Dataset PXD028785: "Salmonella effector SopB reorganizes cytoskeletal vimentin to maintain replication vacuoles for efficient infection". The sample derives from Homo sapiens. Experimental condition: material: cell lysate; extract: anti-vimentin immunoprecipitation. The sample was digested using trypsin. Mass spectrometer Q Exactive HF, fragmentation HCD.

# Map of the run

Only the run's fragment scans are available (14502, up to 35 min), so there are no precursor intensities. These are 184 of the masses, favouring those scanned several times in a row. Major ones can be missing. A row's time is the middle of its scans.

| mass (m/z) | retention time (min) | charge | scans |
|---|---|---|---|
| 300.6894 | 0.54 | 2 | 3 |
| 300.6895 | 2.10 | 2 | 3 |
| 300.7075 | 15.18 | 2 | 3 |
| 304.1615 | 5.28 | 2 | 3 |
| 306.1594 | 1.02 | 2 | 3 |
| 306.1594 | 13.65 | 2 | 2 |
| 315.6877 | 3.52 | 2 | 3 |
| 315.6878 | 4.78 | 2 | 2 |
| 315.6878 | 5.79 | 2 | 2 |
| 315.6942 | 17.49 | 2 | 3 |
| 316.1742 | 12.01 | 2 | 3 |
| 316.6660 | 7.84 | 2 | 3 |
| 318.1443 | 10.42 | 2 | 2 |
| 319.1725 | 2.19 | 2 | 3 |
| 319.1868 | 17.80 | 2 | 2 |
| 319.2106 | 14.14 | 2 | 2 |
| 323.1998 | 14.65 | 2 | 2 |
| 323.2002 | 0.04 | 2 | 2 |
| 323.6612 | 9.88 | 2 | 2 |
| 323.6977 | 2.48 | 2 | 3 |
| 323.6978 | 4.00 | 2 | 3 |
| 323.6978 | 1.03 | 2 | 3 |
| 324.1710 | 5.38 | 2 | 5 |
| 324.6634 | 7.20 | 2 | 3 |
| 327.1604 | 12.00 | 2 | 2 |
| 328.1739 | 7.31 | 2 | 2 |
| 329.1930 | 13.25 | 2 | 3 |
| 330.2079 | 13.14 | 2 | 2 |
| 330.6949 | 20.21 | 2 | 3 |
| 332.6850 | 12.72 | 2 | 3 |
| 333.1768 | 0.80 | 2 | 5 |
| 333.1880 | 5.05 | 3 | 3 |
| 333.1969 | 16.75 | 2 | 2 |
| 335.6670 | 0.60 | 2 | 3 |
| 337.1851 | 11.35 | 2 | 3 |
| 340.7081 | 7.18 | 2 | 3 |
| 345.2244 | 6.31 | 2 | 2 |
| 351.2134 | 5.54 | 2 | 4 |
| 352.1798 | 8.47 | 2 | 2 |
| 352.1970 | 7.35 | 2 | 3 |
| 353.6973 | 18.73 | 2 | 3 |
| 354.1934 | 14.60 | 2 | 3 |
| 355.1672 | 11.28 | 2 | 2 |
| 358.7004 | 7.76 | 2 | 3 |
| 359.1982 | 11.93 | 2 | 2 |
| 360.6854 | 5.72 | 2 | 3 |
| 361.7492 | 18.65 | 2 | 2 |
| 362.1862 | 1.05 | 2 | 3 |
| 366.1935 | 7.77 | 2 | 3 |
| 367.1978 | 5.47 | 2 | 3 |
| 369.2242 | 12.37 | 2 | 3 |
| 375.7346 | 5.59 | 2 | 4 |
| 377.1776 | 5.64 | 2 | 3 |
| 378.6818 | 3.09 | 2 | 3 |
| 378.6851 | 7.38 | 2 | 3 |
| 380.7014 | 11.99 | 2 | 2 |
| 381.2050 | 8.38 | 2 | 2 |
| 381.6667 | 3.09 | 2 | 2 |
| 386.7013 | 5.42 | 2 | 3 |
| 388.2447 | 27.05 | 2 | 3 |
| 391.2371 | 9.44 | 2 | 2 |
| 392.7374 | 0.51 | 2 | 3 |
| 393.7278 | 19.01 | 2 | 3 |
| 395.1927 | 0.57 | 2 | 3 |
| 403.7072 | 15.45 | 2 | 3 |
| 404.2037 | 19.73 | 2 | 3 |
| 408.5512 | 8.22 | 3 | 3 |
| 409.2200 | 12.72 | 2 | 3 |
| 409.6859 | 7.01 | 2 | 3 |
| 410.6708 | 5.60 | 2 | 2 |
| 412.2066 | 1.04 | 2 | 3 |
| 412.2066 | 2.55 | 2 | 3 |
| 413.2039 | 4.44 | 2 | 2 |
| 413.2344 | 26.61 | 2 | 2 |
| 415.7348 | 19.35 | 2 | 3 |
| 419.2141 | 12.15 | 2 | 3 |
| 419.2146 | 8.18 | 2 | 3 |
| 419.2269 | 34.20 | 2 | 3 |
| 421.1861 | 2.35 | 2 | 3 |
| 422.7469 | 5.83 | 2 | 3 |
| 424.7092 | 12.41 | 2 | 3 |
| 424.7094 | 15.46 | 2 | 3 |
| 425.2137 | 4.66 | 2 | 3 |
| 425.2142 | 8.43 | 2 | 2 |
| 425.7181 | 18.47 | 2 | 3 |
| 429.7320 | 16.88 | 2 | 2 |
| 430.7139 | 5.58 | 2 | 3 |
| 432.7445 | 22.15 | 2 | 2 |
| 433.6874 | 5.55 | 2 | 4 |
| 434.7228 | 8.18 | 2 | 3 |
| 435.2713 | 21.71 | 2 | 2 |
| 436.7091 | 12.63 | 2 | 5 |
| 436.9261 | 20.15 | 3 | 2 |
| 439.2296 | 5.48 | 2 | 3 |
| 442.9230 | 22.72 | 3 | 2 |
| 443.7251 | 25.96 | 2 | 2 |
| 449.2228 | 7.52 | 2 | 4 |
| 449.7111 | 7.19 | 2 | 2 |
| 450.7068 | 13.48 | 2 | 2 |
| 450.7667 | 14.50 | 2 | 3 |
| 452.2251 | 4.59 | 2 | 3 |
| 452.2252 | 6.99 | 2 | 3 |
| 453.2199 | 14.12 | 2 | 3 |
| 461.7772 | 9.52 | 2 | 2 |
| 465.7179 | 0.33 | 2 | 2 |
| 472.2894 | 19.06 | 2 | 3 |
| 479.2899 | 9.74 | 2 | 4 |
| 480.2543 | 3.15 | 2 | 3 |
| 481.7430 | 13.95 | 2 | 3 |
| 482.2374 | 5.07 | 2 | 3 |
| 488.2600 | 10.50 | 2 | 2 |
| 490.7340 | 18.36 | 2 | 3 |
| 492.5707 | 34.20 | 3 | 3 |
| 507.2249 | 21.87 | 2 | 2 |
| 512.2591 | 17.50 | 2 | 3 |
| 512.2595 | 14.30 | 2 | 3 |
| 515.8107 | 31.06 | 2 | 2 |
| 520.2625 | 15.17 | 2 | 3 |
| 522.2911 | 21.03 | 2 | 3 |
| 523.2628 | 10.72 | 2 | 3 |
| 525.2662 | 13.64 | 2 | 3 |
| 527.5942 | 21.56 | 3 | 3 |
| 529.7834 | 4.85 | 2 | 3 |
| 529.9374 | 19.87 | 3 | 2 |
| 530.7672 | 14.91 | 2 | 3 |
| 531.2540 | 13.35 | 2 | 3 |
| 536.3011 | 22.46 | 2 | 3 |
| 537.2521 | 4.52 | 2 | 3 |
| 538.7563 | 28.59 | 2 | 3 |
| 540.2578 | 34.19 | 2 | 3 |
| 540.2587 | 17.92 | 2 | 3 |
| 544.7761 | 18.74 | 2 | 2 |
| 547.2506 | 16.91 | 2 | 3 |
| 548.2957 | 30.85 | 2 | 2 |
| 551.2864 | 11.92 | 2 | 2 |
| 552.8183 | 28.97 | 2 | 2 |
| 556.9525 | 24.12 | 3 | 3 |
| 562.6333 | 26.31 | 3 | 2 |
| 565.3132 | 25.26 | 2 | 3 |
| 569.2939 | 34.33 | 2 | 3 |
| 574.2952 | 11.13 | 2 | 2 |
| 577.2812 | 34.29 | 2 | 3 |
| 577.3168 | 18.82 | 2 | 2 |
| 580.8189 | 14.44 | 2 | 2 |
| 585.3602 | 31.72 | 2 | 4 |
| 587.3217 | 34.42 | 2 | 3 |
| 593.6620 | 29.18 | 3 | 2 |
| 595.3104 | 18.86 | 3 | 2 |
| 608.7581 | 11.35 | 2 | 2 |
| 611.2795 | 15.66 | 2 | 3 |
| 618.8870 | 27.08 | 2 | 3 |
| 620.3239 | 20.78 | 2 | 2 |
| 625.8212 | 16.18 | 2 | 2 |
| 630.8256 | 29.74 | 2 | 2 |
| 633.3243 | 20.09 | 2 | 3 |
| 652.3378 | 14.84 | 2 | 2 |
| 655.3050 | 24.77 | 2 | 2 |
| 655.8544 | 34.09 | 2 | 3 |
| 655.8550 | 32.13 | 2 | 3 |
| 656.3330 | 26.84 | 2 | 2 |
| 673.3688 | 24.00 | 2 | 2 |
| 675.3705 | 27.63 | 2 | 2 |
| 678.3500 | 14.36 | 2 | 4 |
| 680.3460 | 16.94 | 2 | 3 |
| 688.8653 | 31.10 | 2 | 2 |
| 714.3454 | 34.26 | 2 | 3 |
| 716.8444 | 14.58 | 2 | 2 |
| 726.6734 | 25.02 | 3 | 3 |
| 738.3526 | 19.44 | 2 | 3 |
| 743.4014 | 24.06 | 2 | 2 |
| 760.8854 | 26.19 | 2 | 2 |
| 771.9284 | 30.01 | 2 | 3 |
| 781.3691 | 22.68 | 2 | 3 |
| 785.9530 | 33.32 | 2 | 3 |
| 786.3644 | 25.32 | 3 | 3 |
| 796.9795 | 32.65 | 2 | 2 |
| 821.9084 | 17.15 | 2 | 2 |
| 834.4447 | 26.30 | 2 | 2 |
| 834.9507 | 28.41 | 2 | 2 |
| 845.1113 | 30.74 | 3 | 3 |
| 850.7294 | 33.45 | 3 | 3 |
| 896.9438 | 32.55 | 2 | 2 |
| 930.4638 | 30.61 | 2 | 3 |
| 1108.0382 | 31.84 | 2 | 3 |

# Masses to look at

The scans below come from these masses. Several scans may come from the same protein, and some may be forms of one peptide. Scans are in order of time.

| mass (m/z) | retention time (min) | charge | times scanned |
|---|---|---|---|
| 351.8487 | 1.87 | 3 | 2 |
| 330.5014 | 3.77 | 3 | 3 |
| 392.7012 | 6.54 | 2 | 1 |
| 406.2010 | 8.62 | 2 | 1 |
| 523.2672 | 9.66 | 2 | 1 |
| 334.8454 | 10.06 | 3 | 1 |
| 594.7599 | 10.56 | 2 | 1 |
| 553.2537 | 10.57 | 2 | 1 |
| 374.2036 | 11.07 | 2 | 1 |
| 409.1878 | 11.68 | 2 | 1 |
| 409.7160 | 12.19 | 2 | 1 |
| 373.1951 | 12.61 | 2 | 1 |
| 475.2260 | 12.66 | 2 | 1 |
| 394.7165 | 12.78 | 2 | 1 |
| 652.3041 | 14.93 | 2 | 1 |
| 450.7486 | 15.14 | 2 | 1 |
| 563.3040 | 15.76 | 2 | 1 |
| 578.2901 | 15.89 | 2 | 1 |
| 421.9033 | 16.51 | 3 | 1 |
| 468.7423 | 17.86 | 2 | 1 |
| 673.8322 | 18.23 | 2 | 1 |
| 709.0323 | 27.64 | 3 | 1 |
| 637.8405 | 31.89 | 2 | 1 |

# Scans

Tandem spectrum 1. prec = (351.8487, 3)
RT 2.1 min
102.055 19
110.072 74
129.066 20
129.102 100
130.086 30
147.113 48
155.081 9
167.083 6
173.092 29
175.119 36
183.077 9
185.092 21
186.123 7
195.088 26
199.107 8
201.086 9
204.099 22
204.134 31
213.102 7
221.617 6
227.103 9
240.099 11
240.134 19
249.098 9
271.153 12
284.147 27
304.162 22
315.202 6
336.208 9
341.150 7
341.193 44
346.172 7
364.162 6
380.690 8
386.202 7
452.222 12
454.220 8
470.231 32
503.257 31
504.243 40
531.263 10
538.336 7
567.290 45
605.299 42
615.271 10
Identified fragments: 147.113 y1 +K, 204.134 y2 +G, 341.193 y3 +H, 470.231 y4 +E, 567.290 y5 +P, 284.147 y5²⁺, 386.202 b3 +KEQ, 454.220 b8²⁺, 129.102 y1-H2O, 130.086 y1-NH3, 186.123 y2-H2O, 452.222 y4-H2O, 240.134 b2-H2O, 185.092 b3-NH3²⁺, 346.172 p-NH3³⁺, 195.088 HG internal, 199.107 TP internal, 227.103 PE internal, 364.162 PEH internal, 102.055 imm. E, 110.072 imm. H
Top candidate: KEQTPEHGK
Estimated confidence: 99%

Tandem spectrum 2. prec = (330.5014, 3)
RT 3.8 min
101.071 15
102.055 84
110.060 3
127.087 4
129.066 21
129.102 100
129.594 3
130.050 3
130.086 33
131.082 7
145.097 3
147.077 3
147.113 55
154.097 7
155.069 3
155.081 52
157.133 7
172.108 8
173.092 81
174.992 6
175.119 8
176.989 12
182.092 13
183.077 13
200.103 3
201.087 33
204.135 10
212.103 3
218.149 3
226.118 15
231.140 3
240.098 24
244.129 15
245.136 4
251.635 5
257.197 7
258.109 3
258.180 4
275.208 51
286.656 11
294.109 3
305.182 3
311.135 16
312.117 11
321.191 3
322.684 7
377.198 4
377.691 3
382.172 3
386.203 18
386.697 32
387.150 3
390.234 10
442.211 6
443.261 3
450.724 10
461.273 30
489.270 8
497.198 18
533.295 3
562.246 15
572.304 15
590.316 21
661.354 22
Identified fragments: 147.113 y1 +K, 275.208 y2 +K, 390.234 y3 +D, 461.273 y4 +A, 231.140 y4²⁺, 590.316 y5 +E, 661.354 y6 +A, 201.087 b2 +AE, 129.102 y1-H2O, 130.086 y1-NH3, 257.197 y2-H2O, 258.180 y2-NH3, 129.594 y2-NH3²⁺, 443.261 y4-H2O, 572.304 y5-H2O, 286.656 y5-H2O²⁺, 386.203 y7-H2O²⁺, 386.697 y7-NH3²⁺, 450.724 y8-H2O²⁺, 183.077 b2-H2O, 311.135 b3-H2O, 312.117 b3-NH3, 382.172 b4-H2O, 173.092 a2, 172.108 QA-CO internal, 200.103 QA internal, 240.098 EQ-H2O internal, 244.129 DK internal, 258.109 EQ internal, 387.150 AEAD internal, 101.071 imm. Q, 102.055 imm. E
Top candidate: AEQAEADKK
Estimated confidence: 98%

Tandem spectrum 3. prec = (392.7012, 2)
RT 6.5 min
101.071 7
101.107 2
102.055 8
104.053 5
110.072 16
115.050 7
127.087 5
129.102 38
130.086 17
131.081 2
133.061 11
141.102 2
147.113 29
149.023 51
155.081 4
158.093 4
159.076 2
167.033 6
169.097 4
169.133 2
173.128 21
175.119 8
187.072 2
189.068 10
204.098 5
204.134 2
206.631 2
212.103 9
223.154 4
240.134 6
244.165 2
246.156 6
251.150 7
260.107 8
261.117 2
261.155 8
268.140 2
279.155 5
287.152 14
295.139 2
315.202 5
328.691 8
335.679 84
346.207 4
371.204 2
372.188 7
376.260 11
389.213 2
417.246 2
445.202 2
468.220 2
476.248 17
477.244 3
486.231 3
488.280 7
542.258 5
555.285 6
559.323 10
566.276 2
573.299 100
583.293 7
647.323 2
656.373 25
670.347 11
Identified fragments: 147.113 y1 +K, 204.134 y2 +G, 261.155 y3 +G, 389.213 y4 +Q, 476.248 y5 +S, 573.299 y6 +P, 287.152 y6²⁺, 670.347 y7 +P, 335.679 y7²⁺, 115.050 b2 +GG, 212.103 b3 +P, 129.102 y1-H2O, 130.086 y1-NH3, 371.204 y4-H2O, 372.188 y4-NH3, 555.285 y6-H2O, 127.087 GP-CO internal, 155.081 GP internal, 101.071 imm. Q, 101.107 imm. K
Top candidate: GGPPSQGGK
Estimated confidence: 99%

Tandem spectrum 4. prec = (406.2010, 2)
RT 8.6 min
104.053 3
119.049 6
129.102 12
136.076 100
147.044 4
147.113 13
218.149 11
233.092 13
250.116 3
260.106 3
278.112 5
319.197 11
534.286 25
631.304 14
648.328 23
Identified fragments: 147.113 y1 +K, 218.149 y2 +A, 319.197 y3 +T, 534.286 y5 +SQ, 648.328 y6 +N, 278.112 b2 +YN, 129.102 y1-H2O, 631.304 y6-NH3, 250.116 a2, 136.076 imm. Y
Top candidate: YNSQTAK
Estimated confidence: 99%

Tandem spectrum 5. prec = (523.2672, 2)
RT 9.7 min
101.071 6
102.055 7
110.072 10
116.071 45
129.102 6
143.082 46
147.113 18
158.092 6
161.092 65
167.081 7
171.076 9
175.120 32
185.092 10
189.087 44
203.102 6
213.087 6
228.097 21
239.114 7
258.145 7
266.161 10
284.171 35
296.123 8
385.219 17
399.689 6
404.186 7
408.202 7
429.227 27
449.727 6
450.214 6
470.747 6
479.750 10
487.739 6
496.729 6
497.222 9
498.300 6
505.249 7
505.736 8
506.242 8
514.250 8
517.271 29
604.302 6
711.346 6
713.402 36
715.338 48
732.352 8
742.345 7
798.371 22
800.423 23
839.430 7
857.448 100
Identified fragments: 147.113 y1 +K, 284.171 y2 +H, 385.219 y3 +T, 498.300 y4 +L, 800.423 y7 +SSQ, 857.448 y8 +G, 429.227 y8²⁺, 479.750 y9²⁺ +T, 189.087 b2 +ST, 450.214 b9²⁺, 129.102 y1-H2O, 266.161 y2-H2O, 839.430 y8-H2O, 470.747 y9-H2O²⁺, 171.076 b2-H2O, 228.097 b3-H2O, 161.092 a2, 239.114 TH internal, 101.071 imm. Q, 110.072 imm. H
Top candidate: STGSSQLTHK
Estimated confidence: 99%

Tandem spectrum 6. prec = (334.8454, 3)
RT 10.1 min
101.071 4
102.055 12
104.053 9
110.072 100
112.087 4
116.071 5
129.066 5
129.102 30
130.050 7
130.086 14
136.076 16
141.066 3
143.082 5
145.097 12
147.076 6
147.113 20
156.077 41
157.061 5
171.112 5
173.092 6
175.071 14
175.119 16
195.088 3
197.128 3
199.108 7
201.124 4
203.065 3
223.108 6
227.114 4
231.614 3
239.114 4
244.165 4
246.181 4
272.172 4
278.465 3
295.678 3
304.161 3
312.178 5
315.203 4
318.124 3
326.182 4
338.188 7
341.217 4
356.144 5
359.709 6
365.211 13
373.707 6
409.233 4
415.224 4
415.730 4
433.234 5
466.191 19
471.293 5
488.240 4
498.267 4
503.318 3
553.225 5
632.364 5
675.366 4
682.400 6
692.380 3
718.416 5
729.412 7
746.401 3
Identified fragments: 147.113 y1 +K, 503.318 y4 +IDK, 746.401 y6 +EN, 373.707 y6²⁺, 129.102 y1-H2O, 130.086 y1-NH3, 239.114 b2-H2O, 101.071 a1, 102.055 imm. E
Top candidate: QQENIDKK
Estimated confidence: 85%

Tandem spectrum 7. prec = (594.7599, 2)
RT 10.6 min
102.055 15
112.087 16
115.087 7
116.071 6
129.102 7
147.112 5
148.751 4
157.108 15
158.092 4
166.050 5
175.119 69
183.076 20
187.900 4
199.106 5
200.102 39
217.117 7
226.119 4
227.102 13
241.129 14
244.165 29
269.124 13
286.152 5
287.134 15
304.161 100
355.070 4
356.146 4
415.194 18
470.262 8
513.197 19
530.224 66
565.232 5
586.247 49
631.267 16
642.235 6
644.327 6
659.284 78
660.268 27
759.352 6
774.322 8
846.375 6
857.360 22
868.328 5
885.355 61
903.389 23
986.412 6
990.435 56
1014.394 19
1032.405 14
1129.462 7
Identified fragments: 175.119 y1 +R, 304.161 y2 +E, 774.322 y6, 1032.405 y8 +EE, 286.152 b2 +RE, 415.194 b3 +E, 530.224 b4 +D, 885.355 b7 +EPE, 1014.394 b8 +E, 157.108 y1-H2O, 158.092 y1-NH3, 287.134 y2-NH3, 269.124 b2-NH3, 513.197 b4-NH3, 642.235 b5-NH3, 868.328 b7-NH3, 857.360 a7, 586.247 p-NH3²⁺, 199.106 EP-CO internal, 227.102 EP internal, 356.146 EPE internal, 102.055 imm. E, 112.087 imm. R-NH3
Top candidate: REEDEPEER
Estimated confidence: 99%

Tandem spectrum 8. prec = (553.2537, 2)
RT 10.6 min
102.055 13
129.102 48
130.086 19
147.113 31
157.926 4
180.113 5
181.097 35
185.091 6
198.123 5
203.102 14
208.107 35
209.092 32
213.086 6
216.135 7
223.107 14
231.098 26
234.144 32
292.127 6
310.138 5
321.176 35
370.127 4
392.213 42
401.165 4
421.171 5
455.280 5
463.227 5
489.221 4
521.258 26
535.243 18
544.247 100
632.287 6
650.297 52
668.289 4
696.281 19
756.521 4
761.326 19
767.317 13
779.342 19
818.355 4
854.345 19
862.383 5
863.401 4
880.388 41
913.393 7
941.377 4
Identified fragments: 147.113 y1 +K, 234.144 y2 +S, 321.176 y3 +S, 392.213 y4 +A, 521.258 y5 +E, 650.297 y6 +E, 779.342 y7 +E, 880.388 y8 +T, 489.221 y9²⁺ +P, 129.102 y1-H2O, 130.086 y1-NH3, 216.135 y2-H2O, 632.287 y6-H2O, 761.326 y7-H2O, 862.383 y8-H2O, 208.107 b2-H2O, 209.092 b2-NH3, 310.138 b3-NH3, 696.281 b6-H2O, 767.317 b7-H2O, 854.345 b8-H2O, 941.377 b9-H2O, 198.123 a2, 544.247 p-H2O²⁺, 203.102 TE-CO internal, 213.086 TE-H2O internal, 231.098 TE internal, 102.055 imm. E
Top candidate: QPTEEEASSK
Estimated confidence: 99%

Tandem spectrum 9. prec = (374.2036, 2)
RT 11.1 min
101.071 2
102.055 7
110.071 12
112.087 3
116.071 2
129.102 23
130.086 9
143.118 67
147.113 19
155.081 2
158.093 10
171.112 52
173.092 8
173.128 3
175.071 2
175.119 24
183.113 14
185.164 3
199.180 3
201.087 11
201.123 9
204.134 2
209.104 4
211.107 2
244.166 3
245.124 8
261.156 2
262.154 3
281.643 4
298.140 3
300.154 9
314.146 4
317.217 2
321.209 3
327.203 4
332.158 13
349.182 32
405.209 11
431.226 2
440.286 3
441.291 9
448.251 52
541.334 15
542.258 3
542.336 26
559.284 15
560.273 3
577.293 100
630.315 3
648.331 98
Identified fragments: 175.119 y1 +R, 262.154 y2 +S, 349.182 y3 +S, 448.251 y4 +V, 577.293 y5 +E, 648.331 y6 +A, 171.112 b2 +VA, 300.154 b3 +E, 158.093 y1-NH3, 245.124 y2-NH3, 332.158 y3-NH3, 431.226 y4-NH3, 559.284 y5-H2O, 630.315 y6-H2O, 143.118 a2, 173.092 AE-CO internal, 175.071 SS internal, 201.087 AE internal, 102.055 imm. E, 112.087 imm. R-NH3
Top candidate: VAEVSSR
Estimated confidence: 99%

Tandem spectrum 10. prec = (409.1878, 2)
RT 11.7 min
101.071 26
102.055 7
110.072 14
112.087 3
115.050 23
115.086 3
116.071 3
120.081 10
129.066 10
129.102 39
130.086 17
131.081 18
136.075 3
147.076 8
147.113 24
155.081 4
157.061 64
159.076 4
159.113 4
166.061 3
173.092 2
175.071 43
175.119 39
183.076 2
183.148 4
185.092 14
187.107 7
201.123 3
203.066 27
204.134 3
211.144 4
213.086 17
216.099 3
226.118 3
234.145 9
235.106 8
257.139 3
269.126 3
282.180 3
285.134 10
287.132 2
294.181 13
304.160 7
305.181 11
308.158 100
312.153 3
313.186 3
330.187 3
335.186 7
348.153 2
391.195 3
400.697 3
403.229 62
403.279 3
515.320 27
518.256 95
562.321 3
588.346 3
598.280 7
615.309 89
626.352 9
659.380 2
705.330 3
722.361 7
Identified fragments: 175.119 y1 +R, 304.160 y2 +E, 403.229 y3 +V, 518.256 y4 +D, 615.309 y5 +P, 308.158 y5²⁺, 203.066 b2 +SD, 287.132 y2-NH3, 598.280 y5-NH3, 175.071 a2, 185.092 DP-CO internal, 213.086 DP internal, 312.153 PDV internal, 102.055 imm. E, 112.087 imm. R-NH3
Top candidate: SDPDVER
Estimated confidence: 98%

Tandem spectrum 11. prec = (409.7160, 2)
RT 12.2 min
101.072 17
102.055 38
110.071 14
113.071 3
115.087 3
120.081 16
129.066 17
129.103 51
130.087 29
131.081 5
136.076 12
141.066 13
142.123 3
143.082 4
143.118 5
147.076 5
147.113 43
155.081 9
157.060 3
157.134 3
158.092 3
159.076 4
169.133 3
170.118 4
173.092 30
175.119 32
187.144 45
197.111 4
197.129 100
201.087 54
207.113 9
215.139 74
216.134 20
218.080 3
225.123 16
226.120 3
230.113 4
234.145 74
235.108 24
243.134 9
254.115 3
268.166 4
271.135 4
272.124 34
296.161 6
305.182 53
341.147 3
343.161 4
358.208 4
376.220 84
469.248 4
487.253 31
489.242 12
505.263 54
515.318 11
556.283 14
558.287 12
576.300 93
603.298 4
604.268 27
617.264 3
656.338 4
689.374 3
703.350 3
Identified fragments: 147.113 y1 +K, 234.145 y2 +S, 305.182 y3 +A, 376.220 y4 +A, 505.263 y5 +E, 576.300 y6 +A, 243.134 b2 +EL, 129.103 y1-H2O, 130.087 y1-NH3, 216.134 y2-H2O, 358.208 y4-H2O, 487.253 y5-H2O, 558.287 y6-H2O, 225.123 b2-H2O, 296.161 b3-H2O, 102.055 a1, 215.139 a2, 115.087 AA-CO internal, 131.081 AS-CO internal, 141.066 AS-H2O internal, 143.082 AA internal, 159.076 AS internal, 173.092 AE-CO internal, 201.087 AE internal, 230.113 AAS internal, 254.115 AEA-H2O internal, 272.124 AEA internal, 343.161 AEAA internal
Top candidate: ELAEAASK
Estimated confidence: 99%

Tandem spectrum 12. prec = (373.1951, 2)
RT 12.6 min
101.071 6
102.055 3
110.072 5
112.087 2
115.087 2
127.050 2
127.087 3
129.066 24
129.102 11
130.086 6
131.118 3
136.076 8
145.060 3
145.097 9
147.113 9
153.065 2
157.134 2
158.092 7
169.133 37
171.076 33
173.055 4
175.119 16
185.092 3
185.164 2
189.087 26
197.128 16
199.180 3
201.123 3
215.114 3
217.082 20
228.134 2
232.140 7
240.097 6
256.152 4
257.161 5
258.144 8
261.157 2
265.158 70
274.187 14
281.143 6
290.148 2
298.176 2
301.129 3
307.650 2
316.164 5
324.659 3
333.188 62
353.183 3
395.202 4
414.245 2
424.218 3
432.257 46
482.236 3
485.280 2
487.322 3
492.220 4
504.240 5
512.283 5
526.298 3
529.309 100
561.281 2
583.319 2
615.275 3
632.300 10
Identified fragments: 175.119 y1 +R, 232.140 y2 +G, 333.188 y3 +T, 432.257 y4 +V, 529.309 y5 +P, 265.158 y5²⁺, 217.082 b2 +TD, 158.092 y1-NH3, 215.114 y2-NH3, 316.164 y3-NH3, 414.245 y4-H2O, 512.283 y5-NH3, 256.152 y5-H2O²⁺, 189.087 a2, 169.133 PV-CO internal, 197.128 PV internal, 201.123 VT internal, 258.144 VTG internal, 298.176 PVT internal, 112.087 imm. R-NH3
Top candidate: TDPVTGR
Estimated confidence: 99%

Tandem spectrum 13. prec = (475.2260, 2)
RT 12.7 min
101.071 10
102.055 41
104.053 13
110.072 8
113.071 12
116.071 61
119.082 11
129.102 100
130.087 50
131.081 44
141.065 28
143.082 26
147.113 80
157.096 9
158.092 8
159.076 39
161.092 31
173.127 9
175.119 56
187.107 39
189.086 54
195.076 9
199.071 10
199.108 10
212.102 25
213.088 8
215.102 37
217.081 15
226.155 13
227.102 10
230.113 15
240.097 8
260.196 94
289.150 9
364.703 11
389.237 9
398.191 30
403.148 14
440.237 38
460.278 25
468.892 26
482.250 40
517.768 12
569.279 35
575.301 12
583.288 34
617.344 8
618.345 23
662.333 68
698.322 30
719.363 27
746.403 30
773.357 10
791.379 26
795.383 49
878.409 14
Identified fragments: 147.113 y1 +K, 260.196 y2 +I, 389.237 y3 +E, 460.278 y4 +A, 575.301 y5 +D, 662.333 y6 +S, 791.379 y7 +E, 878.409 y8 +S, 159.076 b2 +AS, 129.102 y1-H2O, 130.087 y1-NH3, 141.065 b2-H2O, 131.081 a2, 403.148 ESDA internal, 102.055 imm. E
Top candidate: ASESDAEIK
Estimated confidence: 99%

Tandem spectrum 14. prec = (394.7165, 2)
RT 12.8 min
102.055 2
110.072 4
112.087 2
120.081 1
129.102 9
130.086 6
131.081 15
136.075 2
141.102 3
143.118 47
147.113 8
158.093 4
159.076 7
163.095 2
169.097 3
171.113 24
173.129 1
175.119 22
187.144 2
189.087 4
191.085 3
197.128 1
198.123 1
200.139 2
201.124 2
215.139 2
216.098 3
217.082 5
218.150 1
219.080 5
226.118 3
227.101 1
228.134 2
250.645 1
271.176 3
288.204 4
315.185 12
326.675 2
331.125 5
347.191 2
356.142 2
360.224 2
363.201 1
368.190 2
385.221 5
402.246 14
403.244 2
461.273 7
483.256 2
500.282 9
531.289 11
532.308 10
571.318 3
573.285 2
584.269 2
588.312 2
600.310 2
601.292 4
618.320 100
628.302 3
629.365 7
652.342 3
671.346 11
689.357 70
Identified fragments: 175.119 y1 +R, 288.204 y2 +L, 402.246 y3 +N, 531.289 y4 +E, 618.320 y5 +S, 689.357 y6 +A, 171.113 b2 +VA, 158.093 y1-NH3, 271.176 y2-NH3, 385.221 y3-NH3, 600.310 y5-H2O, 601.292 y5-NH3, 671.346 y6-H2O, 143.118 a2, 131.081 AS-CO internal, 159.076 AS internal, 189.087 SE-CO internal, 200.139 NL-CO internal, 217.082 SE internal, 228.134 NL internal, 331.125 SEN internal, 102.055 imm. E, 112.087 imm. R-NH3
Top candidate: VASENLR
Estimated confidence: 99%

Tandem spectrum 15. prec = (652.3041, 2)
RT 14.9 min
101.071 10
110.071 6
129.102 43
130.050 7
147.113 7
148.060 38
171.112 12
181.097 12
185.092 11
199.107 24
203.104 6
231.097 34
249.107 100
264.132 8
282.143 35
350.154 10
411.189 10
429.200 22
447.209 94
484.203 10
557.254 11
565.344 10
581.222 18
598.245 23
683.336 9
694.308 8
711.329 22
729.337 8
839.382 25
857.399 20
Identified fragments: 148.060 y1 +E, 249.107 y2 +T, 350.154 y3 +T, 447.209 y4 +P, 729.337 b6, 857.399 b7 +Q, 429.200 b7²⁺, 130.050 y1-H2O, 557.254 y5-H2O, 484.203 b4-H2O, 598.245 b5-H2O, 711.329 b6-H2O, 839.382 b7-H2O, 231.097 a2, 171.112 PT-CO internal, 181.097 PT-H2O internal, 185.092 TT-H2O internal, 199.107 PT internal, 203.104 TT internal, 101.071 imm. Q
Top candidate: EEKDNIQPTTE
Estimated confidence: 99%

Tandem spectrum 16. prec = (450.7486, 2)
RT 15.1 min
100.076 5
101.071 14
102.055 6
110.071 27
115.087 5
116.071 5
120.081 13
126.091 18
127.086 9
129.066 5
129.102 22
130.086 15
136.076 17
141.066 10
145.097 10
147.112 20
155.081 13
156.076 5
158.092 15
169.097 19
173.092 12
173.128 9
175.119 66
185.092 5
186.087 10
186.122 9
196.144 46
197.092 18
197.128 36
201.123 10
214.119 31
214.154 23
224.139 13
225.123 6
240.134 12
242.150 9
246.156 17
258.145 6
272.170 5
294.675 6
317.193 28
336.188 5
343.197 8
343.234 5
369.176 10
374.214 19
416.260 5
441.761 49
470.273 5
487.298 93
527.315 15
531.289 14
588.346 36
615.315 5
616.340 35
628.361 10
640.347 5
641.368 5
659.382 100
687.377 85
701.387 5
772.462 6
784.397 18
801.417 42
Identified fragments: 175.119 y1 +R, 246.156 y2 +A, 374.214 y3 +Q, 487.298 y4 +L, 616.340 y5 +E, 687.377 y6 +A, 801.417 y7 +N, 214.119 b2 +VN, 158.092 y1-NH3, 470.273 y4-NH3, 784.397 y7-NH3, 197.092 b2-NH3, 186.122 a2, 101.071 imm. Q, 102.055 imm. E
Top candidate: VNAELQAR
Estimated confidence: 99%

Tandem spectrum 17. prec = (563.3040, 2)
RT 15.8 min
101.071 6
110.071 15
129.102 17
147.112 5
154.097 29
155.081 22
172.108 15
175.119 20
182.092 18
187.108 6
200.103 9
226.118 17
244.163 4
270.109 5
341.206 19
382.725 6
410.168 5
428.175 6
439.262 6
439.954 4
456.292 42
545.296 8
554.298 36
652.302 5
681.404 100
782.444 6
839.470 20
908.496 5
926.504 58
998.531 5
Identified fragments: 175.119 y1 +R, 456.292 y4 +PAL, 681.404 y6 +PQ, 341.206 y6²⁺, 782.444 y7 +T, 839.470 y8 +G, 926.504 y9 +S, 200.103 b2 +QA, 439.262 y4-NH3, 382.725 y7-H2O²⁺, 908.496 y9-H2O, 182.092 b2-H2O, 270.109 b3-NH3, 428.175 b5-NH3, 652.302 b7-H2O, 101.071 a1, 172.108 a2, 554.298 p-H2O²⁺, 226.118 PQ internal
Top candidate: QASGTPQPALR
Estimated confidence: 99%

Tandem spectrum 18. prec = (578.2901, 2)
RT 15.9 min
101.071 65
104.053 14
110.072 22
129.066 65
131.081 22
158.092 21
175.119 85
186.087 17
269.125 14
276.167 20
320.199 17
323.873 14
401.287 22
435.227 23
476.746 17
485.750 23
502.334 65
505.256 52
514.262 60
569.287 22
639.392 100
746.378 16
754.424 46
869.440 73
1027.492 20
Identified fragments: 175.119 y1 +R, 401.287 y3 +LI, 502.334 y4 +T, 639.392 y5 +H, 320.199 y5²⁺, 754.424 y6 +D, 869.440 y7 +D, 435.227 y7²⁺, 485.750 y8²⁺ +T, 514.262 y9²⁺ +G, 129.066 b2 +GA, 186.087 b3 +G, 476.746 y8-H2O²⁺, 505.256 y9-H2O²⁺, 269.125 b4-H2O, 101.071 a2, 158.092 a3, 569.287 p-H2O²⁺, 110.072 imm. H
Top candidate: GAGTDDHTLIR
Estimated confidence: 99%

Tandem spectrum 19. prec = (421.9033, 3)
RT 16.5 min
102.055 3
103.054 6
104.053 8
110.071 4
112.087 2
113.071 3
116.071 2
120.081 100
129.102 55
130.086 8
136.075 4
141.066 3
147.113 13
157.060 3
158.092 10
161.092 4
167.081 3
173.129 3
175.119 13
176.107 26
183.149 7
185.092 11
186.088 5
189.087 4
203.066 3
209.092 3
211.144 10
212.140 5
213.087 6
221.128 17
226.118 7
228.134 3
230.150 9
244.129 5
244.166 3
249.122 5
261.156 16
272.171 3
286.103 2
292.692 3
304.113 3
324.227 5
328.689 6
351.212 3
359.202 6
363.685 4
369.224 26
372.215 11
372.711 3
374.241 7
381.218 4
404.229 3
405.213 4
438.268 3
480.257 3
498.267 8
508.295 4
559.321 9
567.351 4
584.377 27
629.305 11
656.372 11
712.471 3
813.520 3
Identified fragments: 147.113 y1 +K, 261.156 y2 +N, 374.241 y3 +I, 244.166 y4²⁺ +I, 584.377 y5 +P, 292.692 y5²⁺, 712.471 y6 +K, 813.520 y7 +T, 508.295 y9²⁺ +SD, 249.122 b2 +FT, 129.102 y1-H2O, 130.086 y1-NH3, 244.129 y2-NH3, 567.351 y5-NH3, 221.128 a2, 286.103 TSD-H2O internal, 304.113 TSD internal, 324.227 PII internal, 438.268 PIIN internal, 120.081 imm. F
Top candidate: FTSDTKPIINK
Estimated confidence: 99%

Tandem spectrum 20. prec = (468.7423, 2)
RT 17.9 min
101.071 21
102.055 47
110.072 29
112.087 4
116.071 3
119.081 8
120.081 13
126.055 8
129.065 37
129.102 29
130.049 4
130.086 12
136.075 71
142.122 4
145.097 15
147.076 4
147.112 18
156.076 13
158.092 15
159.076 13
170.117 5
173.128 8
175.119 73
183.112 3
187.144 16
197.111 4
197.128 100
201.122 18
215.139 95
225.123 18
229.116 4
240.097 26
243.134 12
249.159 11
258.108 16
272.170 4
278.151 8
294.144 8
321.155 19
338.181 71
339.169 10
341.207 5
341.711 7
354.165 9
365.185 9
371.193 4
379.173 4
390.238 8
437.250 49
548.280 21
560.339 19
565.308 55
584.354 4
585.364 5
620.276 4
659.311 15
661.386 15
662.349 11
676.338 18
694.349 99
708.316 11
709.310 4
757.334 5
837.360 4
Identified fragments: 175.119 y1 +R, 338.181 y2 +Y, 437.250 y3 +V, 565.308 y4 +Q, 694.349 y5 +E, 243.134 b2 +EI, 158.092 y1-NH3, 321.155 y2-NH3, 548.280 y4-NH3, 676.338 y5-H2O, 339.169 y5-NH3²⁺, 225.123 b2-H2O, 354.165 b3-H2O, 102.055 a1, 215.139 a2, 240.097 EQ-H2O internal, 258.108 EQ internal, 371.193 IEQ internal, 101.071 imm. Q, 112.087 imm. R-NH3, 136.075 imm. Y
Top candidate: EIEQVYR
Estimated confidence: 99%

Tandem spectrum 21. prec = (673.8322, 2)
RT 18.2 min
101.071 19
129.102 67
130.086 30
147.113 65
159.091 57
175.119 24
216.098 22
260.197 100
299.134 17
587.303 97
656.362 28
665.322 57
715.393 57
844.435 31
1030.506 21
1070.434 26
Identified fragments: 147.113 y1 +K, 260.197 y2 +L, 587.303 y5 +PDD, 715.393 y6 +K, 844.435 y7 +E, 1030.506 y8 +W, 216.098 b2 +QS, 129.102 y1-H2O, 130.086 y1-NH3, 299.134 b3-H2O, 1070.434 b9-NH3, 101.071 a1, 665.322 p-NH3²⁺, 159.091 imm. W
Top candidate: QSTWEKPDDLK
Estimated confidence: 99%

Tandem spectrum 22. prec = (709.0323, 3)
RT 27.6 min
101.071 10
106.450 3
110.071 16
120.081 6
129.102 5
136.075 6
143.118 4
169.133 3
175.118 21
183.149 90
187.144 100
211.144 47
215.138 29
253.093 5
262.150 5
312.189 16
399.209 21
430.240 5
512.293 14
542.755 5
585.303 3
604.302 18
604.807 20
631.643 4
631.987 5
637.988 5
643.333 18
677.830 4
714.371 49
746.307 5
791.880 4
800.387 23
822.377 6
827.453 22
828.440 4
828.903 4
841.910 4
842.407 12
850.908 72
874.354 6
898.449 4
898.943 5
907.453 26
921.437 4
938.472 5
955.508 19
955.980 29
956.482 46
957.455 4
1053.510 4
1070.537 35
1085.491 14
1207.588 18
Identified fragments: 175.118 y1 +R, 399.209 y3 +SH, 512.293 y4 +L, 643.333 y5 +M, 714.371 y6 +A, 827.453 y7 +I, 955.508 y8 +Q, 1070.537 y9 +D, 1207.588 y10 +H, 604.302 y10²⁺, 677.830 y11²⁺ +F, 800.387 y14²⁺ +GST, 850.908 y15²⁺ +T, 955.980 y17²⁺ +PL, 215.138 b2 +TL, 312.189 b3 +P, 907.453 b17²⁺, 1053.510 y9-NH3, 791.880 y14-NH3²⁺, 841.910 y15-H2O²⁺, 898.449 b17-H2O²⁺, 898.943 b17-NH3²⁺, 187.144 a2, 183.149 LP-CO internal, 211.144 LP internal, 253.093 HD internal, 101.071 imm. Q, 110.071 imm. H, 120.081 imm. F, 604.807 y10²⁺ M+1, 956.482 y17²⁺ M+1
Top candidate: TLPLTGSTFHDQIAMLSHR
Estimated confidence: 99%

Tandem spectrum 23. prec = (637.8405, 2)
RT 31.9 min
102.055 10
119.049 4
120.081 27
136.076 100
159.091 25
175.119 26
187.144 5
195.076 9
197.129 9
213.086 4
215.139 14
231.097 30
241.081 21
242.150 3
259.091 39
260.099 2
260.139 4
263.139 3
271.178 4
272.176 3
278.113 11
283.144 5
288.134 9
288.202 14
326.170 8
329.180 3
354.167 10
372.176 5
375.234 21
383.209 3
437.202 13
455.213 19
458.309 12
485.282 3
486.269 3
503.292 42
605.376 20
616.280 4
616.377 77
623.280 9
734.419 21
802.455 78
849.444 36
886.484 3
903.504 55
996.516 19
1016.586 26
Identified fragments: 175.119 y1 +R, 288.202 y2 +L, 375.234 y3 +S, 503.292 y4 +Q, 616.377 y5 +L, 802.455 y6 +W, 903.504 y7 +T, 1016.586 y8 +L, 259.091 b2 +EE, 372.176 b3 +L, 271.178 y2-NH3, 485.282 y4-H2O, 486.269 y4-NH3, 886.484 y7-NH3, 241.081 b2-H2O, 354.167 b3-H2O, 455.213 b4-H2O, 102.055 a1, 231.097 a2, 187.144 LT-CO internal, 197.129 LT-H2O internal, 215.139 LT internal, 242.150 LQ internal, 260.139 TW-CO internal, 288.134 TW internal, 329.180 LQS internal, 159.091 imm. W
Top candidate: EELTWLQSLR
Estimated confidence: 99%
Likely interfering peptide: GGYFDEFGIIR, charge 2, m/z 637.31; its peaks: 278.113 b3, 458.309 y4, 605.376 y5, 734.419 y6, 849.444 y7, 996.516 y8

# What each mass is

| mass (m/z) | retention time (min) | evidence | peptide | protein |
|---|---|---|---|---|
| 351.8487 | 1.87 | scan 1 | KEQTPEHGK | RSL1D1 |
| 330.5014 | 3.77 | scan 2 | AEQAEADKK | TPM1 (or a close relative) |
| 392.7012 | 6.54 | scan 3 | GGPPSQGGK | RRS1 |
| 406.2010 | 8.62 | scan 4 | YNSQTAK | ADAR |
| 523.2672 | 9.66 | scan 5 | STGSSQLTHK | BAZ1B |
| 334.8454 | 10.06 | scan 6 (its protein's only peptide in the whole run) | QQENIDKK | DIAPH2 (rests on one peptide) |
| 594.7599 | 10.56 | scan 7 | REEDEPEER | HNRNPUL2 |
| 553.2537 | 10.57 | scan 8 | QPTEEEASSK | SF3A1 |
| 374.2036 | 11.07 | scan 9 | VAEVSSR | RRP8 |
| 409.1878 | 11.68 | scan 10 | SDPDVER | PTGES |
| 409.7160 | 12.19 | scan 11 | ELAEAASK | PPHLN1 |
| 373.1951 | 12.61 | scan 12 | TDPVTGR | HNRNPDL |
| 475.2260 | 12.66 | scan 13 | ASESDAEIK | SPECC1 |
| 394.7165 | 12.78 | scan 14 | VASENLR | NUMA1 |
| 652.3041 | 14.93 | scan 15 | EEKDNIQPTTE | THRAP3 |
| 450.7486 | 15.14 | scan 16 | VNAELQAR | AIFM1 |
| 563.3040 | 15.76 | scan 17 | QASGTPQPALR | PHLDB2 |
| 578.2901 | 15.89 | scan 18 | GAGTDDHTLIR | ANXA5 |
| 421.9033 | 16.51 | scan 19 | FTSDTKPIINK | NUP93 |
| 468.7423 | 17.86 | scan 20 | EIEQVYR | PPHLN1 |
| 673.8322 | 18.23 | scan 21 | QSTWEKPDDLK | PRPF40A |
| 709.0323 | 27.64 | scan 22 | TLPLTGSTFHDQIAMLSHR | ADAR |
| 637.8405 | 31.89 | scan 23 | EELTWLQSLR | TEX10 |

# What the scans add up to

- Scans 4 and 22: 2 peptides of Double-stranded RNA-specific adenosine deaminase (ADAR, P55265). These scans cover residues 832-850 and 930-936 of its 1226 residues.
- Scans 11 and 20: 2 peptides of Periphilin-1 (PPHLN1, Q8NEY8). These scans cover residues 228-235 and 300-306 of its 458 residues.